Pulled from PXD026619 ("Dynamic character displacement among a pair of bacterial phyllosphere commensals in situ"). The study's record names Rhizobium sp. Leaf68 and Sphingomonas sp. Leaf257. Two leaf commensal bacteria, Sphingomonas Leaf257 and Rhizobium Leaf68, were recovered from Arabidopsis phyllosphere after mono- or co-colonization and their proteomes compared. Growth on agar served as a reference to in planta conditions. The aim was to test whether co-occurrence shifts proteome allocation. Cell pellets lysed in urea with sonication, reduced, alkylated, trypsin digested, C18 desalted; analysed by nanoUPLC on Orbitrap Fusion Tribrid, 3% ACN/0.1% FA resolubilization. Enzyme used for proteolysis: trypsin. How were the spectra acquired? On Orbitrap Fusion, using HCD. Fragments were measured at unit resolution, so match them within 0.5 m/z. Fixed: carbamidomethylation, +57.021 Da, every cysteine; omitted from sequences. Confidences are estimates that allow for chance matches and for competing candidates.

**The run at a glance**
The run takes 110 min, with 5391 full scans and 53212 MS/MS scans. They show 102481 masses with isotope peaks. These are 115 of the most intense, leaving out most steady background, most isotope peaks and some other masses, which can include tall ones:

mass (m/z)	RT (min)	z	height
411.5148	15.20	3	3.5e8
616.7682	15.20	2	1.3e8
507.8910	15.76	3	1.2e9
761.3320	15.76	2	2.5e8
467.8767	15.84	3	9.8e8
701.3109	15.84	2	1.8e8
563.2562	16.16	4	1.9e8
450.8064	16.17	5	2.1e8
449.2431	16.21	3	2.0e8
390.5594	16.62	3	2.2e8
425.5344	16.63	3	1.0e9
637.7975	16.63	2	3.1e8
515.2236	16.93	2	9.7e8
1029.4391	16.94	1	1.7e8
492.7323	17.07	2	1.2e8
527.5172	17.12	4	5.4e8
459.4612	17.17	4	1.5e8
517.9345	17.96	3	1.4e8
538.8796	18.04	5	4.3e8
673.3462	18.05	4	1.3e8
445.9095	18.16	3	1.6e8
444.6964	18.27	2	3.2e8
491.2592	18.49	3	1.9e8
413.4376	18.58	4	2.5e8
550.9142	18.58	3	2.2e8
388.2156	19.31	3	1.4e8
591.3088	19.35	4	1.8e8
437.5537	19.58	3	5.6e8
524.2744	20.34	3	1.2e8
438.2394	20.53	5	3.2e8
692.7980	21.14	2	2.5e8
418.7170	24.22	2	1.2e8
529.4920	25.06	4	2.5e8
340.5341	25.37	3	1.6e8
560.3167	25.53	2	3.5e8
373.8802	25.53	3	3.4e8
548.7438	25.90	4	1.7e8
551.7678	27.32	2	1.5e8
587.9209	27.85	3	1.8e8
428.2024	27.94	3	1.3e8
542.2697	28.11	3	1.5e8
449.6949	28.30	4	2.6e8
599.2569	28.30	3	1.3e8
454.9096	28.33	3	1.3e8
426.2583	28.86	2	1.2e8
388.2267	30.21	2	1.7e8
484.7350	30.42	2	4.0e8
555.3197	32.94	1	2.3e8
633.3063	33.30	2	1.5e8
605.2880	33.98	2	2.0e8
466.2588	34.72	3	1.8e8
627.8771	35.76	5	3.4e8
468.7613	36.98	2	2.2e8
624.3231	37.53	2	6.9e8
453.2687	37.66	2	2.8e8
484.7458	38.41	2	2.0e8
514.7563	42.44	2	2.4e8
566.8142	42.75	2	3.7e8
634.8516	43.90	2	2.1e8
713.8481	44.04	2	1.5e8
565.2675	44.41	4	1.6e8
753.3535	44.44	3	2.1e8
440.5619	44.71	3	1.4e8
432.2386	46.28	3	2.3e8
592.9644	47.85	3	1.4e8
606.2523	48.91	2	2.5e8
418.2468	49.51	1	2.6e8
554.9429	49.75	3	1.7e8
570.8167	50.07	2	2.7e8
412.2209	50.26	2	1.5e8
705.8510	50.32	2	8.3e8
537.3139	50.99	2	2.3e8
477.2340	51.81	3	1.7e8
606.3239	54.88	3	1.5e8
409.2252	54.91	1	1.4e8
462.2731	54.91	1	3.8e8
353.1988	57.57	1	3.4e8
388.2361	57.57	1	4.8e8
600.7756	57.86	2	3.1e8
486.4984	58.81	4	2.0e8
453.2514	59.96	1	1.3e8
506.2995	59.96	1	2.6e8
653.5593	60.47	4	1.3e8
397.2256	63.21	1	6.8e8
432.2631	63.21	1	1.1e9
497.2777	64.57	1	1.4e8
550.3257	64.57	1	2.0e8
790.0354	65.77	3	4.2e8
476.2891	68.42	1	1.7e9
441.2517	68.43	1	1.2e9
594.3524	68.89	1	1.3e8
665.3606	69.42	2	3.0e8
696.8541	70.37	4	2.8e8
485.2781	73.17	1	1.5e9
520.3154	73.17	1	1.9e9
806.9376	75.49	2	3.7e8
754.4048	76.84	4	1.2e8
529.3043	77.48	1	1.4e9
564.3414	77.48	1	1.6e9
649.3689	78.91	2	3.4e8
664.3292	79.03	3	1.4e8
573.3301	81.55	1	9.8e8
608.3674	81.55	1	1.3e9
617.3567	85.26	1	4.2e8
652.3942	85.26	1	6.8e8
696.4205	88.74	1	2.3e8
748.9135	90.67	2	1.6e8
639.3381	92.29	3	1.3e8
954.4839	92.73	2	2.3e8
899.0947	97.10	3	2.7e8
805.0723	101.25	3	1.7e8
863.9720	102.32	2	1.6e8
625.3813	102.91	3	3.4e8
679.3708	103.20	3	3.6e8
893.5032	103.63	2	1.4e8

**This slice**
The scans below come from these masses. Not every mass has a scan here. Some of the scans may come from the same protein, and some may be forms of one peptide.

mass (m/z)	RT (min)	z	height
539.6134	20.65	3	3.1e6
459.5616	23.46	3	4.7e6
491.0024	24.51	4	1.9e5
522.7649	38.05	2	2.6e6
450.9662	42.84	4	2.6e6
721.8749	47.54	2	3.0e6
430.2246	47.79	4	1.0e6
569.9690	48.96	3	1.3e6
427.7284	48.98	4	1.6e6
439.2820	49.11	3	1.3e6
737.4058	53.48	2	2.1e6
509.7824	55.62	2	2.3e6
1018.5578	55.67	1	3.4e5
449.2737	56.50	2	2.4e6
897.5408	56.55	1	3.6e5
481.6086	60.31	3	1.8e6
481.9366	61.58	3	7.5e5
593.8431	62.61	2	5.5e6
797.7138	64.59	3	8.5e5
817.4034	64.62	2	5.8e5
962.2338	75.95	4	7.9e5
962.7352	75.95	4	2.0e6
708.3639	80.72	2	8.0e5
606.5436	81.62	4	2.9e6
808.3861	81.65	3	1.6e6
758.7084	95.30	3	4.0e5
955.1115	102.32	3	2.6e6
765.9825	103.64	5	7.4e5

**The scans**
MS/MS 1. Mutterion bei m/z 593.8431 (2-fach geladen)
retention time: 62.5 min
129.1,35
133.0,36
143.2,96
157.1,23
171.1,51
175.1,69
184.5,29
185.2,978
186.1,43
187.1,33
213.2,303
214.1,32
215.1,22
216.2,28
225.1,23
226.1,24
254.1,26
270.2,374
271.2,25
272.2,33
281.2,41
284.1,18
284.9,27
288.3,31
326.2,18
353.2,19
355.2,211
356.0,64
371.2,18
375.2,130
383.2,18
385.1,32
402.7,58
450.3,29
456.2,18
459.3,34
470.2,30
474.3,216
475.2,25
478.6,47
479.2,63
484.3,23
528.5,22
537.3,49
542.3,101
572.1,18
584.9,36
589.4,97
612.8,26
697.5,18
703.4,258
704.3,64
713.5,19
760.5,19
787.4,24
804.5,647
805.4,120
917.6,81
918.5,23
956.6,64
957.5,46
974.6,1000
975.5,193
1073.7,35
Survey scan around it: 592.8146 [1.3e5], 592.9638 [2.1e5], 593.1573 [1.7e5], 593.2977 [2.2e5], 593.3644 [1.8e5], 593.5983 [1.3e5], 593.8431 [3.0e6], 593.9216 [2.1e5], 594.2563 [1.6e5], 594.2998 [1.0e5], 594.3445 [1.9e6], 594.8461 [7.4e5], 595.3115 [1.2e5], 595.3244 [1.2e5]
Peptide: LVGLTNDVSLR - near certain
From: Fumarylacetoacetate hydrolase family protein (HKX05_10805, A0A7Y7URR7, Sphingomonas sanguinis)
Fragment matches:
157.1  y1-H2O+
175.1  y1+
185.2  a2+
213.2  b2+
270.2  b3+
288.3  y2+
355.2  a4+
375.2  y3+
402.7  y7++
459.3  y8++
474.3  y4+
475.2  y4+ 13C
484.3  b5+
537.3  y10++
584.9  prec-H2O++
589.4  y5+
703.4  y6+
704.3  y6+ 13C
713.5  b7+
787.4  y7-NH3+
804.5  y7+
805.4  y7+ 13C
917.6  y8+
918.5  y8+ 13C
956.6  y9-H2O+
974.6  y9+
975.5  y9+ 13C
1073.7  y10+

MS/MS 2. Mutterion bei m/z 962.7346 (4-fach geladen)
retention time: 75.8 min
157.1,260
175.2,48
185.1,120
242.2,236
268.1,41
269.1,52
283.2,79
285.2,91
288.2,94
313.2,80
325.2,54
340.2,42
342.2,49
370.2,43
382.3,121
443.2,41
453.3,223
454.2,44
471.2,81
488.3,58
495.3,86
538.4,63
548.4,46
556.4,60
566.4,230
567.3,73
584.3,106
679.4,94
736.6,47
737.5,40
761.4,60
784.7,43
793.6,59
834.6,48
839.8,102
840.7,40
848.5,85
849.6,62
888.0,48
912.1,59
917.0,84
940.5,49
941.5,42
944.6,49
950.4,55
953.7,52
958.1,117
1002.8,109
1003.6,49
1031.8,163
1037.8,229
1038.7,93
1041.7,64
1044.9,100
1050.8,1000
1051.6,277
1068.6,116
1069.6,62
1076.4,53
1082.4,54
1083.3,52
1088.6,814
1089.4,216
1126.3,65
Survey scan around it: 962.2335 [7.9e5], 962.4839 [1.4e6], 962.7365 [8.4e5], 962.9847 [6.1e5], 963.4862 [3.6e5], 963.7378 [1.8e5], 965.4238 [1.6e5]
Peptide: ALGAGTIIGSGTVSNRDSDGGPGKPVAEGGVGYSCLAELR as its M+2 isotope - near certain
From: Fumarylacetoacetate hydrolase family protein (HKX05_10805, A0A7Y7URR7, Sphingomonas sanguinis)
Fragment matches:
157.1  a2+ or y1-H2O+
175.2  y1+
185.1  b2+
242.2  b3+
285.2  a4+
288.2  y2+
313.2  b4+
342.2  a5+
370.2  b5+
443.2  a6+
453.3  b6-H2O+
454.2  b6-H2O+ 13C
471.2  b6+
488.3  y4+
566.4  b7-H2O+
567.3  b7-H2O+ 13C
679.4  b8-H2O+
761.4  y6+
848.5  y7+
917.0  y27+++
958.1  prec-H2O++++
1002.8  y30+++
1031.8  y31+++
1037.8  y21++
1050.8  y32+++
1068.6  y9+
1069.6  y9+ 13C
1088.6  y33+++

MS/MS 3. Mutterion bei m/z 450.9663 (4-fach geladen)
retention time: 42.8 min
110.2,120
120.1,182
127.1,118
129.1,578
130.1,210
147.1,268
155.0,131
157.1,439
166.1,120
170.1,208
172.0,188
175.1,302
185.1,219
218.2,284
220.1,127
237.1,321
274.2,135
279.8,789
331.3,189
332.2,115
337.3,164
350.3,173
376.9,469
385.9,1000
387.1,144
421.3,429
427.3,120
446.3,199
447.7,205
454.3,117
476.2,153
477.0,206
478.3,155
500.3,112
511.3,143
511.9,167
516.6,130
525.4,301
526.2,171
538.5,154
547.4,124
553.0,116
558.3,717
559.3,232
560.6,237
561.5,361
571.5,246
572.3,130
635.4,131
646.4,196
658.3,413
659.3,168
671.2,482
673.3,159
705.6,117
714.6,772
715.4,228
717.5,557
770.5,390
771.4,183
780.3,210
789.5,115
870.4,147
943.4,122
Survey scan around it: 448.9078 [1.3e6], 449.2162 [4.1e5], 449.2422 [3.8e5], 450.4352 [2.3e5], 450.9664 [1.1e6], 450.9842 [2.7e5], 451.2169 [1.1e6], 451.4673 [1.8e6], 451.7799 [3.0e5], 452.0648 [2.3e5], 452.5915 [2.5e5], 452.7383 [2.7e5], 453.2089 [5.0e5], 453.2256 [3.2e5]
Peptide: AGNMSALRDDPDHFVR - near certain
From: FAD/NAD(P)-binding protein (N4G62_05505, A0ABU5LNI1, Sphingomonas sanguinis)
Fragment matches:
110.2  immonium H
120.1  immonium F
129.1  b2+
157.1  y1-H2O+
175.1  y1+
274.2  y2+
279.8  y4++
337.3  y5++
385.9  y6++
421.3  y3+
516.6  b10++
558.3  y4+
559.3  y4+ 13C
635.4  y10++
671.2  y11++
673.3  y5+
714.6  y12++
770.5  y6+
771.4  y6+ 13C
780.3  y13++

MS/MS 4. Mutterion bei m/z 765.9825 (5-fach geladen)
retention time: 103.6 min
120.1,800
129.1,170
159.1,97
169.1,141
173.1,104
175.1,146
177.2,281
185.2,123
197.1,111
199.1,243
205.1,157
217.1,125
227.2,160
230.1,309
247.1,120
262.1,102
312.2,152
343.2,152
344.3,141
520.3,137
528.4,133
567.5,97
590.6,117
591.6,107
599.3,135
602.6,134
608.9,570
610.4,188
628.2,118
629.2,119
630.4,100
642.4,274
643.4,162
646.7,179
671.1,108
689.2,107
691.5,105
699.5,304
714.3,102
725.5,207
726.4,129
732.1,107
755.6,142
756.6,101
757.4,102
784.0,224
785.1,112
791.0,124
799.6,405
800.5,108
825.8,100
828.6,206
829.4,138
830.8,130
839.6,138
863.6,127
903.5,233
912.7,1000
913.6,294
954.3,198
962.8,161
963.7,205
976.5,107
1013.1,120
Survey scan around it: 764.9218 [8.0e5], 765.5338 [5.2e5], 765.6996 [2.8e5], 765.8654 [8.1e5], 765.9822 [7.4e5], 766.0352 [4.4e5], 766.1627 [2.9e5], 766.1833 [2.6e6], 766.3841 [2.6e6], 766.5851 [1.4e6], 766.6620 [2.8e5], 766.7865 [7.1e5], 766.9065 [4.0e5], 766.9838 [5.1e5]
Peptide: GFGFFQSKPASAFSPVFVTPESLGDWWQDGKLHR - near certain
From: Fumarylacetoacetate hydrolase family protein (HKX05_10805, A0A7Y7URR7, Sphingomonas sanguinis)
Fragment matches:
120.1  immonium F
159.1  immonium W
175.1  y1+
177.2  a2+
205.1  b2+
262.1  b3+
312.2  y2+
610.4  y5+
671.1  y10++
699.5  y11++
725.5  y6+
799.6  y13++
828.6  b16++
912.7  y15++

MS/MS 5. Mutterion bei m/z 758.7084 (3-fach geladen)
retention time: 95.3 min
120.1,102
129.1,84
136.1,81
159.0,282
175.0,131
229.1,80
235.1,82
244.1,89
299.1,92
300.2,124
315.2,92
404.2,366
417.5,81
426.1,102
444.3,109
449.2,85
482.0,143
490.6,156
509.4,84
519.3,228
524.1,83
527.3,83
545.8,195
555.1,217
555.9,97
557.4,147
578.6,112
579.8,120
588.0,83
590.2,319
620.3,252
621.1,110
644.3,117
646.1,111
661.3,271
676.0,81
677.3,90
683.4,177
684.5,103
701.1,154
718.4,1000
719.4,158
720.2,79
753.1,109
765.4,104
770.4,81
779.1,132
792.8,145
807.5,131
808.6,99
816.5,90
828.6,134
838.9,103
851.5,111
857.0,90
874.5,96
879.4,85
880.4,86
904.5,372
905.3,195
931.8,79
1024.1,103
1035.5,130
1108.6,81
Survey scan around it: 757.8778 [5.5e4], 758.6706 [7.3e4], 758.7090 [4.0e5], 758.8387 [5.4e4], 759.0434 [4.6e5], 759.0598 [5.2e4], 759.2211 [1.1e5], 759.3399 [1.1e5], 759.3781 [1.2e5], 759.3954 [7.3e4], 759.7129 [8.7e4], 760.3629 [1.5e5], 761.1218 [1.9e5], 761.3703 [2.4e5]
Peptide: GAVDALRPVTQMMWGAADGATR - near certain
From: FAD/NAD(P)-binding protein (N4G62_05505, A0ABU5LNI1, Sphingomonas sanguinis)
Fragment matches:
129.1  b2+
159.0  immonium W
175.0  y1+
315.2  a4+
404.2  y4+
519.3  y5+
527.3  b6+
545.8  b11-H2O++
555.1  b11++
590.2  y6+
620.3  b12++
644.3  y7-NH3+
661.3  y7+
683.4  b7+
684.5  b7+ 13C
718.4  y8+
719.4  y8+ 13C
779.1  b14++
807.5  b15++
851.5  a9+
874.5  y16++
879.4  b9+
904.5  y9+
905.3  y9+ 13C
1024.1  y19++
1035.5  y10+
1108.6  b11+

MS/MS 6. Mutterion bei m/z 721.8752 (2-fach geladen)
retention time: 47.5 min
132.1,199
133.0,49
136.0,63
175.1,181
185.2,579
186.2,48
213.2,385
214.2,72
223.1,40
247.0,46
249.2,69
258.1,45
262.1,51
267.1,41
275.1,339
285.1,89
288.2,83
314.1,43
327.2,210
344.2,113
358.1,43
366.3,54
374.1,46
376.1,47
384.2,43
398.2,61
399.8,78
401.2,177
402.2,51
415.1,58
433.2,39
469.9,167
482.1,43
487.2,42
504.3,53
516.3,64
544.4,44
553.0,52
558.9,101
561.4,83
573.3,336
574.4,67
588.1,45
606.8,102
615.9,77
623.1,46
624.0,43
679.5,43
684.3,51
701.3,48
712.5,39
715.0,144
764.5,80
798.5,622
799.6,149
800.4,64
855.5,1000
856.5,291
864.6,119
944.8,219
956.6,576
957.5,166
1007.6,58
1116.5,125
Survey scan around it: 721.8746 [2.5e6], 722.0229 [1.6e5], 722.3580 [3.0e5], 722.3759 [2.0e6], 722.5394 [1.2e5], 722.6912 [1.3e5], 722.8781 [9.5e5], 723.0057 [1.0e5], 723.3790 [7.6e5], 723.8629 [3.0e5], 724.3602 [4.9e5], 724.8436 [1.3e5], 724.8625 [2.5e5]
Peptide: IVNCTGPQGDLLR - near certain
From: FAD/NAD(P)-binding protein (N4G62_05505, A0ABU5LNI1, Sphingomonas sanguinis)
Fragment matches:
175.1  y1+
185.2  a2+
213.2  b2+
288.2  y2+
327.2  b3+
399.8  y7++
401.2  y3+
402.2  y3+ 13C
469.9  y9-H2O++
487.2  b4+
516.3  y4+
558.9  y10++
573.3  y5+
574.4  y5+ 13C
606.8  y11-H2O++
615.9  y11++
684.3  y6-NH3+
701.3  y6+
798.5  y7+
799.6  y7+ 13C
855.5  y8+
856.5  y8+ 13C
956.6  y9+
957.5  y9+ 13C
1116.5  y10+

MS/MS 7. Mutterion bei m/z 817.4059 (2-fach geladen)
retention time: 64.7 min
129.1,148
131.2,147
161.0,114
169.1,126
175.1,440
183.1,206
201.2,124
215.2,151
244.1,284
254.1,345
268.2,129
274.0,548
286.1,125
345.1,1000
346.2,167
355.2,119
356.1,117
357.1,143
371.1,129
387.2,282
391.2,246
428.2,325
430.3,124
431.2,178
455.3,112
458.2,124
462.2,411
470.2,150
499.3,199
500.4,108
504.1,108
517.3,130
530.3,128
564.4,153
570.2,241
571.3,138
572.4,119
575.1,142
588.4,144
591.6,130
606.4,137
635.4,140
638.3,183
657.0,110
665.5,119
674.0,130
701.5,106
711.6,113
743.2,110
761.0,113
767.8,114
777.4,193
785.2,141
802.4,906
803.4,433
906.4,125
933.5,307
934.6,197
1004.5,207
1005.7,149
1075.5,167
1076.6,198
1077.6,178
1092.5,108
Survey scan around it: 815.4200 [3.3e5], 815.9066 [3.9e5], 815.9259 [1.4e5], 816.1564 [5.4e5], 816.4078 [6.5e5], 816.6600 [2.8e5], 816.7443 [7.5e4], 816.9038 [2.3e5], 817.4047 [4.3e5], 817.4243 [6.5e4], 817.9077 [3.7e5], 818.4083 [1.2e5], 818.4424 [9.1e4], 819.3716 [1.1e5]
Peptide: ICAITAAMPSGTGLDR - near certain
From: 1-deoxy-D-xylulose-5-phosphate synthase (dxs, A0A7Y7QVT7, Sphingomonas sanguinis)
Fragment matches:
175.1  y1+
274.0  b2+
345.1  b3+
430.3  a4+
458.2  b4+
701.5  b7+
761.0  y15++
802.4  y8+
803.4  y8+ 13C
933.5  y9+
934.6  y9+ 13C
1004.5  y10+
1005.7  y10+ 13C
1075.5  y11+

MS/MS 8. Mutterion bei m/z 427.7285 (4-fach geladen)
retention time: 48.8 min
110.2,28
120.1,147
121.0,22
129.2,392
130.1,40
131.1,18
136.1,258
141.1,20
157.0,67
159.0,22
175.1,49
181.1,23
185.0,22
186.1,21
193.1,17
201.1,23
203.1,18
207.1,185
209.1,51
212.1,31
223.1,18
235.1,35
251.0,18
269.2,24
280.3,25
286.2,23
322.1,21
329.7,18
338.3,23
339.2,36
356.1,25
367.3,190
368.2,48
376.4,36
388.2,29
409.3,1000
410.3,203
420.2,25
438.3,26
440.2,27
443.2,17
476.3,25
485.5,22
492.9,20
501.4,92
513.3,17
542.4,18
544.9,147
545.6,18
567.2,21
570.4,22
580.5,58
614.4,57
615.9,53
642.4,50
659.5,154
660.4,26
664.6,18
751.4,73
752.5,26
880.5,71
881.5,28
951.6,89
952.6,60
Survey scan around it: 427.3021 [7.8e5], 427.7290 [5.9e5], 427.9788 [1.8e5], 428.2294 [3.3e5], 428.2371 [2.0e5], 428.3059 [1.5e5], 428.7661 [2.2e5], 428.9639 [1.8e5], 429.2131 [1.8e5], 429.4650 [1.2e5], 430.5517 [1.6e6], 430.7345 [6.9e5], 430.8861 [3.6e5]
Peptide: GVAYSAAHAEHLLNVR - near certain
From: a variant or close relative of FAD/NAD(P)-binding protein (N4G62_05505, A0ABU5LNI1, Sphingomonas sanguinis)
Fragment matches:
129.2  a2+
136.1  immonium Y
175.1  y1+
388.2  y3+
476.3  y8++
501.4  y4+
544.9  y9++
580.5  y10++
614.4  y5+
615.9  y11++
659.5  y12++
751.4  y6+
752.5  y6+ 13C
880.5  y7+
881.5  y7+ 13C
951.6  y8+
952.6  y8+ 13C

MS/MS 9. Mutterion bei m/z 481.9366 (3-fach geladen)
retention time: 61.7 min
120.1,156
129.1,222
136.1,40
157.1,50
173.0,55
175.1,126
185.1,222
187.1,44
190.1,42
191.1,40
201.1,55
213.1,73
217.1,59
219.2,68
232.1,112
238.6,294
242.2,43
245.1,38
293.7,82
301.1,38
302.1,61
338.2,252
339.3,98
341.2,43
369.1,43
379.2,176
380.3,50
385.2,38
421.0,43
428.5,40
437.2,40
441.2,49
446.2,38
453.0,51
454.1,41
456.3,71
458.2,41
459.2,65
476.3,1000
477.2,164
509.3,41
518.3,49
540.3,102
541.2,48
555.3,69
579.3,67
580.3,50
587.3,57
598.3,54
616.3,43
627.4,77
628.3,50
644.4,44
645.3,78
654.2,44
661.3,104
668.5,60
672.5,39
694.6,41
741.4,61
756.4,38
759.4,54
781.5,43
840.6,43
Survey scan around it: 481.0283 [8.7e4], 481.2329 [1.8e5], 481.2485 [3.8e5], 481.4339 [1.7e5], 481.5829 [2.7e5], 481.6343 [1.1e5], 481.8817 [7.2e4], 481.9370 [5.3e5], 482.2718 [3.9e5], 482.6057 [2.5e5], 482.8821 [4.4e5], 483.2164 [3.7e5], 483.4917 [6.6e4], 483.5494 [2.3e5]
Peptide: VLKVDLN(+0.98)GQPFGR - near certain
From: Fumarylacetoacetate hydrolase family protein (HKX05_10805, A0A7Y7URR7, Sphingomonas sanguinis)
Fragment matches:
120.1  immonium F
157.1  y1-H2O+
175.1  y1+
185.1  a2+
213.1  b2+
232.1  y2+
238.6  y4++
341.2  b3+
379.2  y3+
380.3  y3+ 13C
458.2  y4-H2O+
459.2  y4-NH3+
476.3  y4+
477.2  y4+ 13C
555.3  b5+
587.3  y5-NH3+
616.3  y11++
661.3  y6+
668.5  b6+
840.6  b8+

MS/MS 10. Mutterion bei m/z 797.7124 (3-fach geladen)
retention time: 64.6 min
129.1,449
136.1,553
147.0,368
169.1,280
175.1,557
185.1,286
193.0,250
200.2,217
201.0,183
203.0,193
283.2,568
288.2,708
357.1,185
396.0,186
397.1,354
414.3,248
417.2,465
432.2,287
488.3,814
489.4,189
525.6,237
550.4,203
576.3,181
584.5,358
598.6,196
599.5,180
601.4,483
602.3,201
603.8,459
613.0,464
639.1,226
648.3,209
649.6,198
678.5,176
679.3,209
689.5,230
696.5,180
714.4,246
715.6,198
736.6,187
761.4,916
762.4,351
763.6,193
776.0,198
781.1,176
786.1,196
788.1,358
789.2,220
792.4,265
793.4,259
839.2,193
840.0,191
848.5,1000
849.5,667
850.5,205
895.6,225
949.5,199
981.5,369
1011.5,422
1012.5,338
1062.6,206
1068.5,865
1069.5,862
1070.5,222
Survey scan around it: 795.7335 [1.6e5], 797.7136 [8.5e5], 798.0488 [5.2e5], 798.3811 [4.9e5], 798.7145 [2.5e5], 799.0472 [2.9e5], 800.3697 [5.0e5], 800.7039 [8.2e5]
Peptide: DSDGGPGKPVAEGGVGYSCLAELR - near certain
From: Fumarylacetoacetate hydrolase family protein (HKX05_10805, A0A7Y7URR7, Sphingomonas sanguinis)
Fragment matches:
136.1  immonium Y
175.1  y1+ or a2+
185.1  b2-H2O+
203.0  b2+
288.2  y2+
357.1  b4-H2O+
417.2  y3+
432.2  b5+
488.3  y4+
489.4  y4+ 13C
584.5  b13++
601.4  y5+
602.3  y5+ 13C
603.8  b14-H2O++
613.0  b14++
714.4  b8+
761.4  y6+
762.4  y6+ 13C
848.5  y7+
849.5  y7+ 13C
981.5  b11+
1011.5  y8+
1012.5  y8+ 13C
1068.5  y9+

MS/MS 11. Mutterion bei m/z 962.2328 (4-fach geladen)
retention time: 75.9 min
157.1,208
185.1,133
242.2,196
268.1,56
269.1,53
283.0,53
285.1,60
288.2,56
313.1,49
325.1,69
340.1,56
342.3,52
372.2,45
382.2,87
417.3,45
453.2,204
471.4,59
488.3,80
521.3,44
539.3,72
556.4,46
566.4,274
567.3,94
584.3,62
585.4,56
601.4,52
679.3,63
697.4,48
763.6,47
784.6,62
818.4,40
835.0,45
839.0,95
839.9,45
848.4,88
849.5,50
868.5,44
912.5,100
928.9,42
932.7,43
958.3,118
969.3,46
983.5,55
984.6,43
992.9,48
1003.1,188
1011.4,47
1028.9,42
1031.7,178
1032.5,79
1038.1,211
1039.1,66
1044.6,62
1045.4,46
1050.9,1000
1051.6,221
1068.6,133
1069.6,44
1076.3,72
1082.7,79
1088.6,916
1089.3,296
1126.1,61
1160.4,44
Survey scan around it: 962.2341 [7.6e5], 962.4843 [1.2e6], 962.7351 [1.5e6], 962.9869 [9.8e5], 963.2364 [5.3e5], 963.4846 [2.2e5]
Against scan 10, the neutral mass is about 1454.79 Da heavier. Shared peaks include scan 10's y2+, y3+, y4+, y5+, y7+ and y9+.
Peptide: ALGAGTIIGSGTVSNRDSDGGPGKPVAEGGVGYSCLAELR - very likely
From: Fumarylacetoacetate hydrolase family protein (HKX05_10805, A0A7Y7URR7, Sphingomonas sanguinis)
Fragment matches:
185.1  b2+
242.2  b3+
288.2  y2+
417.3  y3+
453.2  b6-H2O+
488.3  y4+
556.4  a7+
566.4  b7-H2O+
567.3  b7-H2O+ 13C
601.4  y5+
697.4  b8+
848.4  y7+
849.5  y7+ 13C
1031.7  y31+++
1050.9  y32+++
1068.6  y9+
1069.6  y9+ 13C
1088.6  y33+++

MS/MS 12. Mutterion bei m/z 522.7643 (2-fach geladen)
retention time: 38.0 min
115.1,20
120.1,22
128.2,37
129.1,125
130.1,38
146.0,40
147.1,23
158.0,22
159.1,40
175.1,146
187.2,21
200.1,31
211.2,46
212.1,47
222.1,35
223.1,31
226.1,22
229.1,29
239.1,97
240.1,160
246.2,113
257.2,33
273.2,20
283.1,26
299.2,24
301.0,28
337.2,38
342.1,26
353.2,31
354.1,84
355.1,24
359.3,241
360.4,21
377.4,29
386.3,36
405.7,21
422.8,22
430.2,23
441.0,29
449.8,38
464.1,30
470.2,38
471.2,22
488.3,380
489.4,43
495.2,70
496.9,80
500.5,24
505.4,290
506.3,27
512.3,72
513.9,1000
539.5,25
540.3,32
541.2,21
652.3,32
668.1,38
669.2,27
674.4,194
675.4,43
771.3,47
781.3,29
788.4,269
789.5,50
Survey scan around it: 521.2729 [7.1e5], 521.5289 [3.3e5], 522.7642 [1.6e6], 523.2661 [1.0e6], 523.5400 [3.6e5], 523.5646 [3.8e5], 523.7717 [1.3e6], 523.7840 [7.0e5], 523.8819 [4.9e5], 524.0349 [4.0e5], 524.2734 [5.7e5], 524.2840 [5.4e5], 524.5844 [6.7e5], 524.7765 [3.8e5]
Peptide: QQNWELAR - near certain
From: FAD/NAD(P)-binding protein (N4G62_05505, A0ABU5LNI1, Sphingomonas sanguinis)
Fragment matches:
159.1  immonium W
175.1  y1+
239.1  b2-H2O+
240.1  b2-NH3+
246.2  y2+
257.2  b2+
353.2  b3-H2O+
354.1  b3-NH3+
355.1  b3-NH3+ 13C
359.3  y3+
360.4  y3+ 13C
488.3  y4+
489.4  y4+ 13C
513.9  prec-H2O++
540.3  b4-NH3+
674.4  y5+
675.4  y5+ 13C
781.3  b6-H2O+
788.4  y6+
789.5  y6+ 13C

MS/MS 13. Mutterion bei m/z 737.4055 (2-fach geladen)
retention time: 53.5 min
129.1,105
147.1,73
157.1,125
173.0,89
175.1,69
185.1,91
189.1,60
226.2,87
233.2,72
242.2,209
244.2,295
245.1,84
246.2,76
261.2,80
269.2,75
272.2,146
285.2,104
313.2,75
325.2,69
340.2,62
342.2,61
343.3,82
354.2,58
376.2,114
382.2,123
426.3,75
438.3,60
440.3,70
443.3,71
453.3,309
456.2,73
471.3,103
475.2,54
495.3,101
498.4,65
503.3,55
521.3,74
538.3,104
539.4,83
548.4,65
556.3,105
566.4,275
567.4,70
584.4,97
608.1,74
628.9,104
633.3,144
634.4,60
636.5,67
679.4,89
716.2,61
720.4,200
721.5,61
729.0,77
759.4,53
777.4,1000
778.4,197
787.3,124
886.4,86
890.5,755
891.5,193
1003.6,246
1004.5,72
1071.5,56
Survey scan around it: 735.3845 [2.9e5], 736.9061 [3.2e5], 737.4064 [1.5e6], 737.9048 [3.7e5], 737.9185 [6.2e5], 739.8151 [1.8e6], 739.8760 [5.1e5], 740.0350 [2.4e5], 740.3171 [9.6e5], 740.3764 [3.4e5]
Peptide: ALGAGTIIGSGTVSNR - near certain
From: Fumarylacetoacetate hydrolase family protein (HKX05_10805, A0A7Y7URR7, Sphingomonas sanguinis)
Fragment matches:
157.1  a2+ or y1-H2O+
175.1  y1+
185.1  b2+
242.2  b3+
272.2  y2-NH3+
285.2  a4+
313.2  b4+
342.2  a5+
376.2  y3+
443.3  a6+
453.3  b6-H2O+
471.3  b6+
475.2  y4+
556.3  a7+
566.4  b7-H2O+
567.4  b7-H2O+ 13C
584.4  b7+
633.3  y6+
634.4  y6+ 13C
679.4  b8-H2O+
720.4  y7+
721.5  y7+ 13C
759.4  y8-H2O+
777.4  y8+
778.4  y8+ 13C
890.5  y9+
891.5  y9+ 13C
1003.6  y10+
1004.5  y10+ 13C

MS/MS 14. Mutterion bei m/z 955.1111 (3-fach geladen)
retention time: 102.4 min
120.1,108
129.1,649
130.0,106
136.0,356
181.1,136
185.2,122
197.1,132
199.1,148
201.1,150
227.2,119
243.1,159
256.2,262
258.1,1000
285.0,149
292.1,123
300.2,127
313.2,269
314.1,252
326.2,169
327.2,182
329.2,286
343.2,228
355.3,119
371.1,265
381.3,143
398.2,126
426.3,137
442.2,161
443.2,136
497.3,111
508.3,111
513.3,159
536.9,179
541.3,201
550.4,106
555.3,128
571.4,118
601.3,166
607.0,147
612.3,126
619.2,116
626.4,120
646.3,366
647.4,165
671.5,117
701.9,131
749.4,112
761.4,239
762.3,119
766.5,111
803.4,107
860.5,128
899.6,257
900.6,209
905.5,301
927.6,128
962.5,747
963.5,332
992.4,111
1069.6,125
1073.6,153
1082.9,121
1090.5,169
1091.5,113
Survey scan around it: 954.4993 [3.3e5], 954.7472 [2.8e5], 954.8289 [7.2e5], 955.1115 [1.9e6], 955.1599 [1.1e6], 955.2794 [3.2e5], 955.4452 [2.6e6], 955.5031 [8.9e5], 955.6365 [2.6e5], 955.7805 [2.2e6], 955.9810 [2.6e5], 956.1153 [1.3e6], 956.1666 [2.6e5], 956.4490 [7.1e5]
Peptide: GAELPESFWHDPLMYQGGSDGFLGPR - very likely
From: a variant or close relative of Fumarylacetoacetate hydrolase family protein (HKX05_10805, A0A7Y7URR7, Sphingomonas sanguinis)
Fragment matches:
120.1  immonium F
129.1  b2+
136.0  immonium Y
258.1  b3+
329.2  y3+
371.1  b4+
381.3  y7++
442.2  y4+
646.3  y6+
647.4  y6+ 13C
749.4  y14++
761.4  y7+
762.3  y7+ 13C
803.4  a8+
905.5  y9+
962.5  y10+
963.5  y10+ 13C
1090.5  y11+
1091.5  y11+ 13C

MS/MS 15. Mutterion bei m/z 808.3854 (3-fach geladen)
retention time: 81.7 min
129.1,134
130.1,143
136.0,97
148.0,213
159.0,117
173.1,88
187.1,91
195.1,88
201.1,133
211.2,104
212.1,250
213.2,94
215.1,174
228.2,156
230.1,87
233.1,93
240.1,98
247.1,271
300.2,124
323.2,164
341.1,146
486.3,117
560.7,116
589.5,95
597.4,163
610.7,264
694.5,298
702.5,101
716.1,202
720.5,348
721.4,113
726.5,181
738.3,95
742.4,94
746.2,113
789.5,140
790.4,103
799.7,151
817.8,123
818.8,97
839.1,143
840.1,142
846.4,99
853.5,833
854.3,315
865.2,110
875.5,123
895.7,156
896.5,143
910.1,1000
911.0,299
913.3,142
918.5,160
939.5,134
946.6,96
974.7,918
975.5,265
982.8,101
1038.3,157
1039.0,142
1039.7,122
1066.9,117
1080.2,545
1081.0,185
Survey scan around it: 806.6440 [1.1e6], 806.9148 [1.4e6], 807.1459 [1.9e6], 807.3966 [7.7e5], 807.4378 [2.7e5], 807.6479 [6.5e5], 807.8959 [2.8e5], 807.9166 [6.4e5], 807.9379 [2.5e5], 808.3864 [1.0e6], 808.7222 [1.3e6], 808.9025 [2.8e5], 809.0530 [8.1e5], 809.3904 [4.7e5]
Peptide: IWMEDDRHHPIFGAIEQTVE - near certain
From: Fumarylacetoacetate hydrolase family protein (HKX05_10805, A0A7Y7URR7, Sphingomonas sanguinis)
Fragment matches:
130.1  y1-H2O+
148.0  y1+
159.0  immonium W
247.1  y2+
300.2  b2+
610.7  b9++
716.1  b11++
789.5  y7+ or b12++
817.8  y14++ or b13++
846.4  y8+
853.5  b14++
910.1  b15++
974.7  b16++
1038.3  b17++
1080.2  b18-H2O++

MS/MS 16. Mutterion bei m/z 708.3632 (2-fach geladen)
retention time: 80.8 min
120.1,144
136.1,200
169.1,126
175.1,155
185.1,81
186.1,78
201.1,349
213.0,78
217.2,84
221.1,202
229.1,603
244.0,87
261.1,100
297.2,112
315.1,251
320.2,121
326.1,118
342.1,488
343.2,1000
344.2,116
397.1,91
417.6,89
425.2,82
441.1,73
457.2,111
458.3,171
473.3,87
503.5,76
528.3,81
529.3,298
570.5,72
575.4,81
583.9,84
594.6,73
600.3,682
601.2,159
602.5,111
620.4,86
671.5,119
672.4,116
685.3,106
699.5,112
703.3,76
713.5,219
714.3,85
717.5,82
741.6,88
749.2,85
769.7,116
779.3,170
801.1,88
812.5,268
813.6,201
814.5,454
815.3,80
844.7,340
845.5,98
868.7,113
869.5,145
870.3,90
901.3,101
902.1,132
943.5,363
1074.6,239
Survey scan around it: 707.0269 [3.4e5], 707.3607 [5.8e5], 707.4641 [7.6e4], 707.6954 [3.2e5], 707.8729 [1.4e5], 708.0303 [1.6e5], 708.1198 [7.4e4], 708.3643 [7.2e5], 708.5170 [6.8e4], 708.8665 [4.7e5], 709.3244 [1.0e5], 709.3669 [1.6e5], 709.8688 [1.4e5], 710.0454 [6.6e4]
Peptide: DLLMETIAADPAR - near certain
From: FAD/NAD(P)-binding protein (N4G62_05505, A0ABU5LNI1, Sphingomonas sanguinis)
Fragment matches:
175.1  y1+
201.1  a2+
229.1  b2+
342.1  b3+
343.2  y3+
441.1  y4-NH3+
458.3  y4+
473.3  b4+
529.3  y5+
594.6  y11++
600.3  y6+
601.2  y6+ 13C
685.3  b6-H2O+
699.5  prec-H2O++
703.3  b6+
713.5  y7+
714.3  y7+ 13C
814.5  y8+
815.3  y8+ 13C
869.5  b8-H2O+
870.3  b8-H2O+ 13C
943.5  y9+
1074.6  y10+

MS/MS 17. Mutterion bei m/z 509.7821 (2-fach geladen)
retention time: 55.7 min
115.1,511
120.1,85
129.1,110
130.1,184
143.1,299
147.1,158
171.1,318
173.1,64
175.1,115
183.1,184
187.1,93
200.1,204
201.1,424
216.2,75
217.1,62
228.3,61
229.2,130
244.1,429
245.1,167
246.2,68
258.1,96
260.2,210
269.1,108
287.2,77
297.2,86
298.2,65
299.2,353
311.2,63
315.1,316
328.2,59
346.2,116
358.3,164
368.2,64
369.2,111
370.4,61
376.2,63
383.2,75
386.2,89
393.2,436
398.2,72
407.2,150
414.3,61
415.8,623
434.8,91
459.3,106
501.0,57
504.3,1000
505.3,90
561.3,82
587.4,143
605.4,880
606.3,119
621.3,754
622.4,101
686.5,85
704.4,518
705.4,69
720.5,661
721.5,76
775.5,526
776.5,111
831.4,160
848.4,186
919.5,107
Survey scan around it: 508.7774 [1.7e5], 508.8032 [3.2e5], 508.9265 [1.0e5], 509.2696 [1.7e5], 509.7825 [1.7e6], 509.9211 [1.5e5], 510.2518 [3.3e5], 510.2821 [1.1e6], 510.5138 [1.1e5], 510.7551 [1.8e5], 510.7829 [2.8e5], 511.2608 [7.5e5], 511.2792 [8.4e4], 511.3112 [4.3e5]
Peptide: GGEAVTPFLK - near certain
From: Fumarylacetoacetate hydrolase family protein (HKX05_10805, A0A7Y7URR7, Sphingomonas sanguinis)
Fragment matches:
115.1  b2+
120.1  immonium F
129.1  y1-H2O+
130.1  y1-NH3+
147.1  y1+
216.2  a3+
244.1  b3+
260.2  y2+
287.2  a4+
297.2  b4-H2O+
315.1  b4+
386.2  a5+
407.2  y3+
414.3  b5+
501.0  prec-H2O++
504.3  y4+
505.3  y4+ 13C
587.4  y5-H2O+
605.4  y5+
606.3  y5+ 13C
686.5  y6-H2O+
704.4  y6+
705.4  y6+ 13C
775.5  y7+
776.5  y7+ 13C

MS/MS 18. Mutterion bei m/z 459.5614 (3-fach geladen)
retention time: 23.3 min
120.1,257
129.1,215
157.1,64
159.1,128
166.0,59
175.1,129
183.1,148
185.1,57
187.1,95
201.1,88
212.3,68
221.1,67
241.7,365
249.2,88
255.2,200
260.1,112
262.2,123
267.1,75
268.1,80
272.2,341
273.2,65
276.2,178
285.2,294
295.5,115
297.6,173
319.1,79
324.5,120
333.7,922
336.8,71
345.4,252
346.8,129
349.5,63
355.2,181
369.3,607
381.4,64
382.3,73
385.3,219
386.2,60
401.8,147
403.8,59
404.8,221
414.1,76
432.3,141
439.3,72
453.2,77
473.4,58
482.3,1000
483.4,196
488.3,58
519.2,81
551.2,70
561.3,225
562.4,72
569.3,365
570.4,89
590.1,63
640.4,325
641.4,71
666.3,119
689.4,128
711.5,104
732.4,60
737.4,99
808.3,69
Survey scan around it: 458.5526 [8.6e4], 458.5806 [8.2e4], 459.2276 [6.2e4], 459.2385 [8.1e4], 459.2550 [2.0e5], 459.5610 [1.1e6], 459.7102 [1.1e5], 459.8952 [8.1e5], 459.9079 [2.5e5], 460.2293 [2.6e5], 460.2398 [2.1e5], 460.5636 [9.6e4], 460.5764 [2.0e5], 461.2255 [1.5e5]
Peptide: FHEHDAASPLPR - near certain
From: Fumarylacetoacetate hydrolase family protein (HKX05_10805, A0A7Y7URR7, Sphingomonas sanguinis)
Fragment matches:
120.1  immonium F
175.1  y1+
241.7  y4++
255.2  y2-NH3+
267.1  b2-H2O+
272.2  y2+
276.2  b4++
285.2  b2+
333.7  b5++
369.3  b6++
385.3  y3+
404.8  b7++ or y8-H2O++
414.1  b3+
439.3  b8-H2O++
473.4  y9-H2O++
482.3  y4+
483.4  y4+ 13C
551.2  b4+
569.3  y5+
570.4  y5+ 13C
640.4  y6+
641.4  y6+ 13C
666.3  b5+
711.5  y7+
737.4  b6+
808.3  b7+

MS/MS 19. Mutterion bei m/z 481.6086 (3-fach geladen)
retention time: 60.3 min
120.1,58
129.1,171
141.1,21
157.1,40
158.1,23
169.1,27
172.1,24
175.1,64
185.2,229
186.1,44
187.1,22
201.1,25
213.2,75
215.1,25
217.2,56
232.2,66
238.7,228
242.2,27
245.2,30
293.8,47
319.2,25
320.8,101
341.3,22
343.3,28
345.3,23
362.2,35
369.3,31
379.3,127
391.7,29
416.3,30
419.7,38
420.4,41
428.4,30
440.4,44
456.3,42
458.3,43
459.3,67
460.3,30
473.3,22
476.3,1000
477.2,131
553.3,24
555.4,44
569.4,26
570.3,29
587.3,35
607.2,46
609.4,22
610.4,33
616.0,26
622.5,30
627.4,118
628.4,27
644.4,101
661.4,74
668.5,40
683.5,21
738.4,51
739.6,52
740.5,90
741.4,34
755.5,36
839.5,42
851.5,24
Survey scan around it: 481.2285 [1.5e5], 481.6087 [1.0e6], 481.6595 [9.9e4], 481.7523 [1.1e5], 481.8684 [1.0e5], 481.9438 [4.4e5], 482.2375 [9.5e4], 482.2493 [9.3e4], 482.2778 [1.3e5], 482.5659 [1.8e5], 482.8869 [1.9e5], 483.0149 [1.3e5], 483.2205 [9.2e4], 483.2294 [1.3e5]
Compared with scan 9, this peptide measures about 0.98 Da lighter. Shared peaks include scan 9's b6+, y1+, y2+, y3+, y4+, y4++, y6+ and y11++.
Peptide: VLKVDLNGQPFGR - near certain
From: Fumarylacetoacetate hydrolase family protein (HKX05_10805, A0A7Y7URR7, Sphingomonas sanguinis)
Fragment matches:
120.1  immonium F
157.1  y1-H2O+
175.1  y1+
185.2  a2+
213.2  b2+
215.1  y2-NH3+
232.2  y2+
238.7  y4++
341.3  b3+
362.2  y3-NH3+
379.3  y3+
440.4  b4+
458.3  y4-H2O+
459.3  y4-NH3+
476.3  y4+
477.2  y4+ 13C
555.4  b5+
587.3  y5-NH3+
616.0  y11++
644.4  y6-NH3+
661.4  y6+
668.5  b6+
839.5  b8+

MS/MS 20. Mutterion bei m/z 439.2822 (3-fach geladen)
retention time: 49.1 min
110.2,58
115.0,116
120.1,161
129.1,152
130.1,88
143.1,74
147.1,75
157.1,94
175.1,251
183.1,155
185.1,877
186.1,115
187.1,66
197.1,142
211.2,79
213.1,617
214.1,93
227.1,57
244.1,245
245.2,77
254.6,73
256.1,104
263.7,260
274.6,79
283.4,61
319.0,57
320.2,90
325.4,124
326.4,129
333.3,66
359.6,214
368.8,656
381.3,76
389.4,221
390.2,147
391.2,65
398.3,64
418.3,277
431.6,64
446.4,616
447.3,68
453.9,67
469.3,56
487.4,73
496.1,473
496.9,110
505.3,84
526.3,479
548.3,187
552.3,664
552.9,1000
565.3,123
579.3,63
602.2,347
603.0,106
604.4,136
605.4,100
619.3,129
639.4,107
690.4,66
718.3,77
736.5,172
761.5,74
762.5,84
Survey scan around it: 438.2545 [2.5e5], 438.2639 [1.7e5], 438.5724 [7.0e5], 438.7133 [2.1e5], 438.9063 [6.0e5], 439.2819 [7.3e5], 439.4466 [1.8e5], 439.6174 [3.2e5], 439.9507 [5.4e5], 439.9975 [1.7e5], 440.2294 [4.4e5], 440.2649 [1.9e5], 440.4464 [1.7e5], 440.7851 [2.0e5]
Peptide: IVLVLAAAPHRR - near certain
From: Molybdopterin synthase catalytic subunit (N4G62_00520, A0ABU5LKR2, Sphingomonas sanguinis)
Fragment matches:
110.2  immonium H
175.1  y1+
185.1  a2+
213.1  b2+
283.4  y4++
326.4  b3+
368.8  y10+++
446.4  y8++
496.1  y9++
548.3  y4-NH3+
552.3  y10++
565.3  y4+
602.2  y11++
619.3  y5-NH3+
690.4  y6-NH3+

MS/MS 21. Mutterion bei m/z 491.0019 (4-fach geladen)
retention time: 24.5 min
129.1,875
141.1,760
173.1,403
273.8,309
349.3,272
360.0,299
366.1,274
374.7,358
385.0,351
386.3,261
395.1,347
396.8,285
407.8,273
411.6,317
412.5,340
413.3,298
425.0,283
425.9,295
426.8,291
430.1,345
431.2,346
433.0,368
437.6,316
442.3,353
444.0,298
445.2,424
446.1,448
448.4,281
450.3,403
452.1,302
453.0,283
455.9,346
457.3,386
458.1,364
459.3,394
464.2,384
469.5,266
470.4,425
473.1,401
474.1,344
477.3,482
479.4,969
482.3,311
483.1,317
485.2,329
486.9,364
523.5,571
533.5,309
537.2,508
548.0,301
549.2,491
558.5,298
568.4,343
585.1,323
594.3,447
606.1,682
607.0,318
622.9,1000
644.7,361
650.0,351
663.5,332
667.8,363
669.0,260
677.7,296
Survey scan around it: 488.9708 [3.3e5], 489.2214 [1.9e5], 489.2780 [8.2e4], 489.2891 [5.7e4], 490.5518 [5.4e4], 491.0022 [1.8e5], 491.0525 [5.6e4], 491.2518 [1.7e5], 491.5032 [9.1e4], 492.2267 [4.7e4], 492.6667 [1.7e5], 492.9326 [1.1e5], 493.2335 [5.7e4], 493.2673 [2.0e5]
Peptide: GKGYAPAEAAADKYHGVQK - very likely
From: 1-deoxy-D-xylulose-5-phosphate synthase (dxs, A0A7Y7QVT7, Sphingomonas sanguinis)
Fragment matches:
349.3  y9+++
366.1  y6++
396.8  y11+++
431.2  y4+
477.3  b5+
523.5  y9++
568.4  y5+
594.3  y11++

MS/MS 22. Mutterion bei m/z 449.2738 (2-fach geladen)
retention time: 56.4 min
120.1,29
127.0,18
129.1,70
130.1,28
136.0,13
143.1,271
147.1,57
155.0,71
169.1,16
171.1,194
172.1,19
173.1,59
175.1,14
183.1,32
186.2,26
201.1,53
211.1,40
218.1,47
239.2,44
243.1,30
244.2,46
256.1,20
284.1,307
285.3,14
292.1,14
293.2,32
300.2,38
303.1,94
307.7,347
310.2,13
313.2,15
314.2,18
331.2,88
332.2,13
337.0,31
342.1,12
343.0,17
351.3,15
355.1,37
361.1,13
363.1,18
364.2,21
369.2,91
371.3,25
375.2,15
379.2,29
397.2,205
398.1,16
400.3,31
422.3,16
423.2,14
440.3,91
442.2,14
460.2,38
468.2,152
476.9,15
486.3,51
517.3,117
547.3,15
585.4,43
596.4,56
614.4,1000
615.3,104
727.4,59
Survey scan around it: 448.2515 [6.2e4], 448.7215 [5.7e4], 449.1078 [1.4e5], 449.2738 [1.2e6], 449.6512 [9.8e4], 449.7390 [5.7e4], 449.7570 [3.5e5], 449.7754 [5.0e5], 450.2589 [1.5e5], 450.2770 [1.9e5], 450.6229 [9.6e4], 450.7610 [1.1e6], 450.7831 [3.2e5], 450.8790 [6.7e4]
Peptide: GLIPGELAK - near certain
From: Fumarylacetoacetate hydrolase family protein (HKX05_10805, A0A7Y7URR7, Sphingomonas sanguinis)
Fragment matches:
129.1  y1-H2O+
143.1  a2+
147.1  y1+
171.1  b2+
201.1  y2-NH3+
218.1  y2+
256.1  a3+
284.1  b3+
307.7  y6++
331.2  y3+
440.3  prec-H2O++
460.2  y4+
517.3  y5+
596.4  y6-H2O+
614.4  y6+
615.3  y6+ 13C
727.4  y7+

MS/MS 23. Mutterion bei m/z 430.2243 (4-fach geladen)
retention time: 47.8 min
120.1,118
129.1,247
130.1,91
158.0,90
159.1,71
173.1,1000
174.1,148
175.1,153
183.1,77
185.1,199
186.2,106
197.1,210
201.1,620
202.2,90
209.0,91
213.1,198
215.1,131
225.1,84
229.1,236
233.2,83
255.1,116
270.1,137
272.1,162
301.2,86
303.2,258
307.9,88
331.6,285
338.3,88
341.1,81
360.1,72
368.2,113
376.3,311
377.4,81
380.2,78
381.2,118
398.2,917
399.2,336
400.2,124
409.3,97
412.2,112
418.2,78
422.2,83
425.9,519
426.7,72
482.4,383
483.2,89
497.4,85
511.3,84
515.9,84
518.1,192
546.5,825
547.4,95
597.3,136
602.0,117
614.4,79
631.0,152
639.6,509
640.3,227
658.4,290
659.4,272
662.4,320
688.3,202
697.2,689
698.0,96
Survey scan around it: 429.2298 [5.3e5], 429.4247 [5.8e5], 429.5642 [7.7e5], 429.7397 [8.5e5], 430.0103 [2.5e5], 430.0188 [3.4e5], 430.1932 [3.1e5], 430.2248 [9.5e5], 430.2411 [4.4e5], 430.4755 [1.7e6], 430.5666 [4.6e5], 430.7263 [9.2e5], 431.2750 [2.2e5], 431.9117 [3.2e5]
Peptide: VEPDGEGAIVHWRPR - near certain
From: FAD/NAD(P)-binding protein (N4G62_05505, A0ABU5LNI1, Sphingomonas sanguinis)
Fragment matches:
175.1  y1+
201.1  a2+
229.1  b2+
272.1  y2+
376.3  y5++
426.7  y11+++
482.4  y7++
518.1  y8++
546.5  y9++
597.3  y4-NH3+
614.4  y4+
639.6  y11++
697.2  y12++

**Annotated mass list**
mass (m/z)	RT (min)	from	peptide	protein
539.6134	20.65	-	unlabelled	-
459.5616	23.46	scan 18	FHEHDAASPLPR	Fumarylacetoacetate hydrolase family protein (A0A7Y7URR7)
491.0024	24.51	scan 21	GKGYAPAEAAADKYHGVQK	dxs
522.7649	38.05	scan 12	QQNWELAR	FAD/NAD(P)-binding protein (A0ABU5LNI1)
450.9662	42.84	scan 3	AGNMSALRDDPDHFVR	FAD/NAD(P)-binding protein (A0ABU5LNI1)
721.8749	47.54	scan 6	IVNCTGPQGDLLR	FAD/NAD(P)-binding protein (A0ABU5LNI1)
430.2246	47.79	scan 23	VEPDGEGAIVHWRPR	FAD/NAD(P)-binding protein (A0ABU5LNI1)
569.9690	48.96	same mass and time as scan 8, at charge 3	GVAYSAAHAEHLLNVR	a variant or close relative of FAD/NAD(P)-binding protein (A0ABU5LNI1)
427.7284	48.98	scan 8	GVAYSAAHAEHLLNVR	a variant or close relative of FAD/NAD(P)-binding protein (A0ABU5LNI1)
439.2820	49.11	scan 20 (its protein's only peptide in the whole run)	IVLVLAAAPHRR	Molybdopterin synthase catalytic subunit (A0ABU5LKR2) (rests on one peptide)
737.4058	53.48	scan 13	ALGAGTIIGSGTVSNR	Fumarylacetoacetate hydrolase family protein (A0A7Y7URR7)
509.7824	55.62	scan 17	GGEAVTPFLK	Fumarylacetoacetate hydrolase family protein (A0A7Y7URR7)
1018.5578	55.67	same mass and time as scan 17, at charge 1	GGEAVTPFLK	Fumarylacetoacetate hydrolase family protein (A0A7Y7URR7)
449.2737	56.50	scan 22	GLIPGELAK	Fumarylacetoacetate hydrolase family protein (A0A7Y7URR7)
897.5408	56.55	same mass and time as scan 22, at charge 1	GLIPGELAK	Fumarylacetoacetate hydrolase family protein (A0A7Y7URR7)
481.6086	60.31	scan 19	VLKVDLNGQPFGR	Fumarylacetoacetate hydrolase family protein (A0A7Y7URR7)
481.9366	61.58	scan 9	VLKVDLN(+0.98)GQPFGR	Fumarylacetoacetate hydrolase family protein (A0A7Y7URR7)
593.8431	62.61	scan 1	LVGLTNDVSLR	Fumarylacetoacetate hydrolase family protein (A0A7Y7URR7)
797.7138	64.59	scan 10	DSDGGPGKPVAEGGVGYSCLAELR	Fumarylacetoacetate hydrolase family protein (A0A7Y7URR7)
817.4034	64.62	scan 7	ICAITAAMPSGTGLDR	dxs
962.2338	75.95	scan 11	ALGAGTIIGSGTVSNRDSDGGPGKPVAEGGVGYSCLAELR	Fumarylacetoacetate hydrolase family protein (A0A7Y7URR7)
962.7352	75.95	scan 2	ALGAGTIIGSGTVSNRDSDGGPGKPVAEGGVGYSCLAELR as its M+2 isotope	Fumarylacetoacetate hydrolase family protein (A0A7Y7URR7)
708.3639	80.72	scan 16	DLLMETIAADPAR	FAD/NAD(P)-binding protein (A0ABU5LNI1)
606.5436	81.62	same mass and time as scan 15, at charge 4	IWMEDDRHHPIFGAIEQTVE	Fumarylacetoacetate hydrolase family protein (A0A7Y7URR7)
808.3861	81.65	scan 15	IWMEDDRHHPIFGAIEQTVE	Fumarylacetoacetate hydrolase family protein (A0A7Y7URR7)
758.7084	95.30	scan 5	GAVDALRPVTQMMWGAADGATR	FAD/NAD(P)-binding protein (A0ABU5LNI1)
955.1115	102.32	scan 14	GAELPESFWHDPLMYQGGSDGFLGPR	a variant or close relative of Fumarylacetoacetate hydrolase family protein (A0A7Y7URR7)
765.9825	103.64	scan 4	GFGFFQSKPASAFSPVFVTPESLGDWWQDGKLHR	Fumarylacetoacetate hydrolase family protein (A0A7Y7URR7)

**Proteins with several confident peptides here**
- Scans 1, 2, 4, 9, 10, 11, 13, 14, 15, 17, 18, 19 and 22: 11 peptides of Fumarylacetoacetate hydrolase family protein (HKX05_10805, A0A7Y7URR7, Sphingomonas sanguinis) or of its close relatives.
- Scans 3, 5, 6, 8, 12, 16 and 23: 7 peptides of FAD/NAD(P)-binding protein (N4G62_05505, A0ABU5LNI1, Sphingomonas sanguinis) or of its close relatives.
- Scans 7 and 21: 2 peptides of 1-deoxy-D-xylulose-5-phosphate synthase (dxs, A0A7Y7QVT7, Sphingomonas sanguinis). These scans cover residues 286-304 and 340-355 of its 641 residues.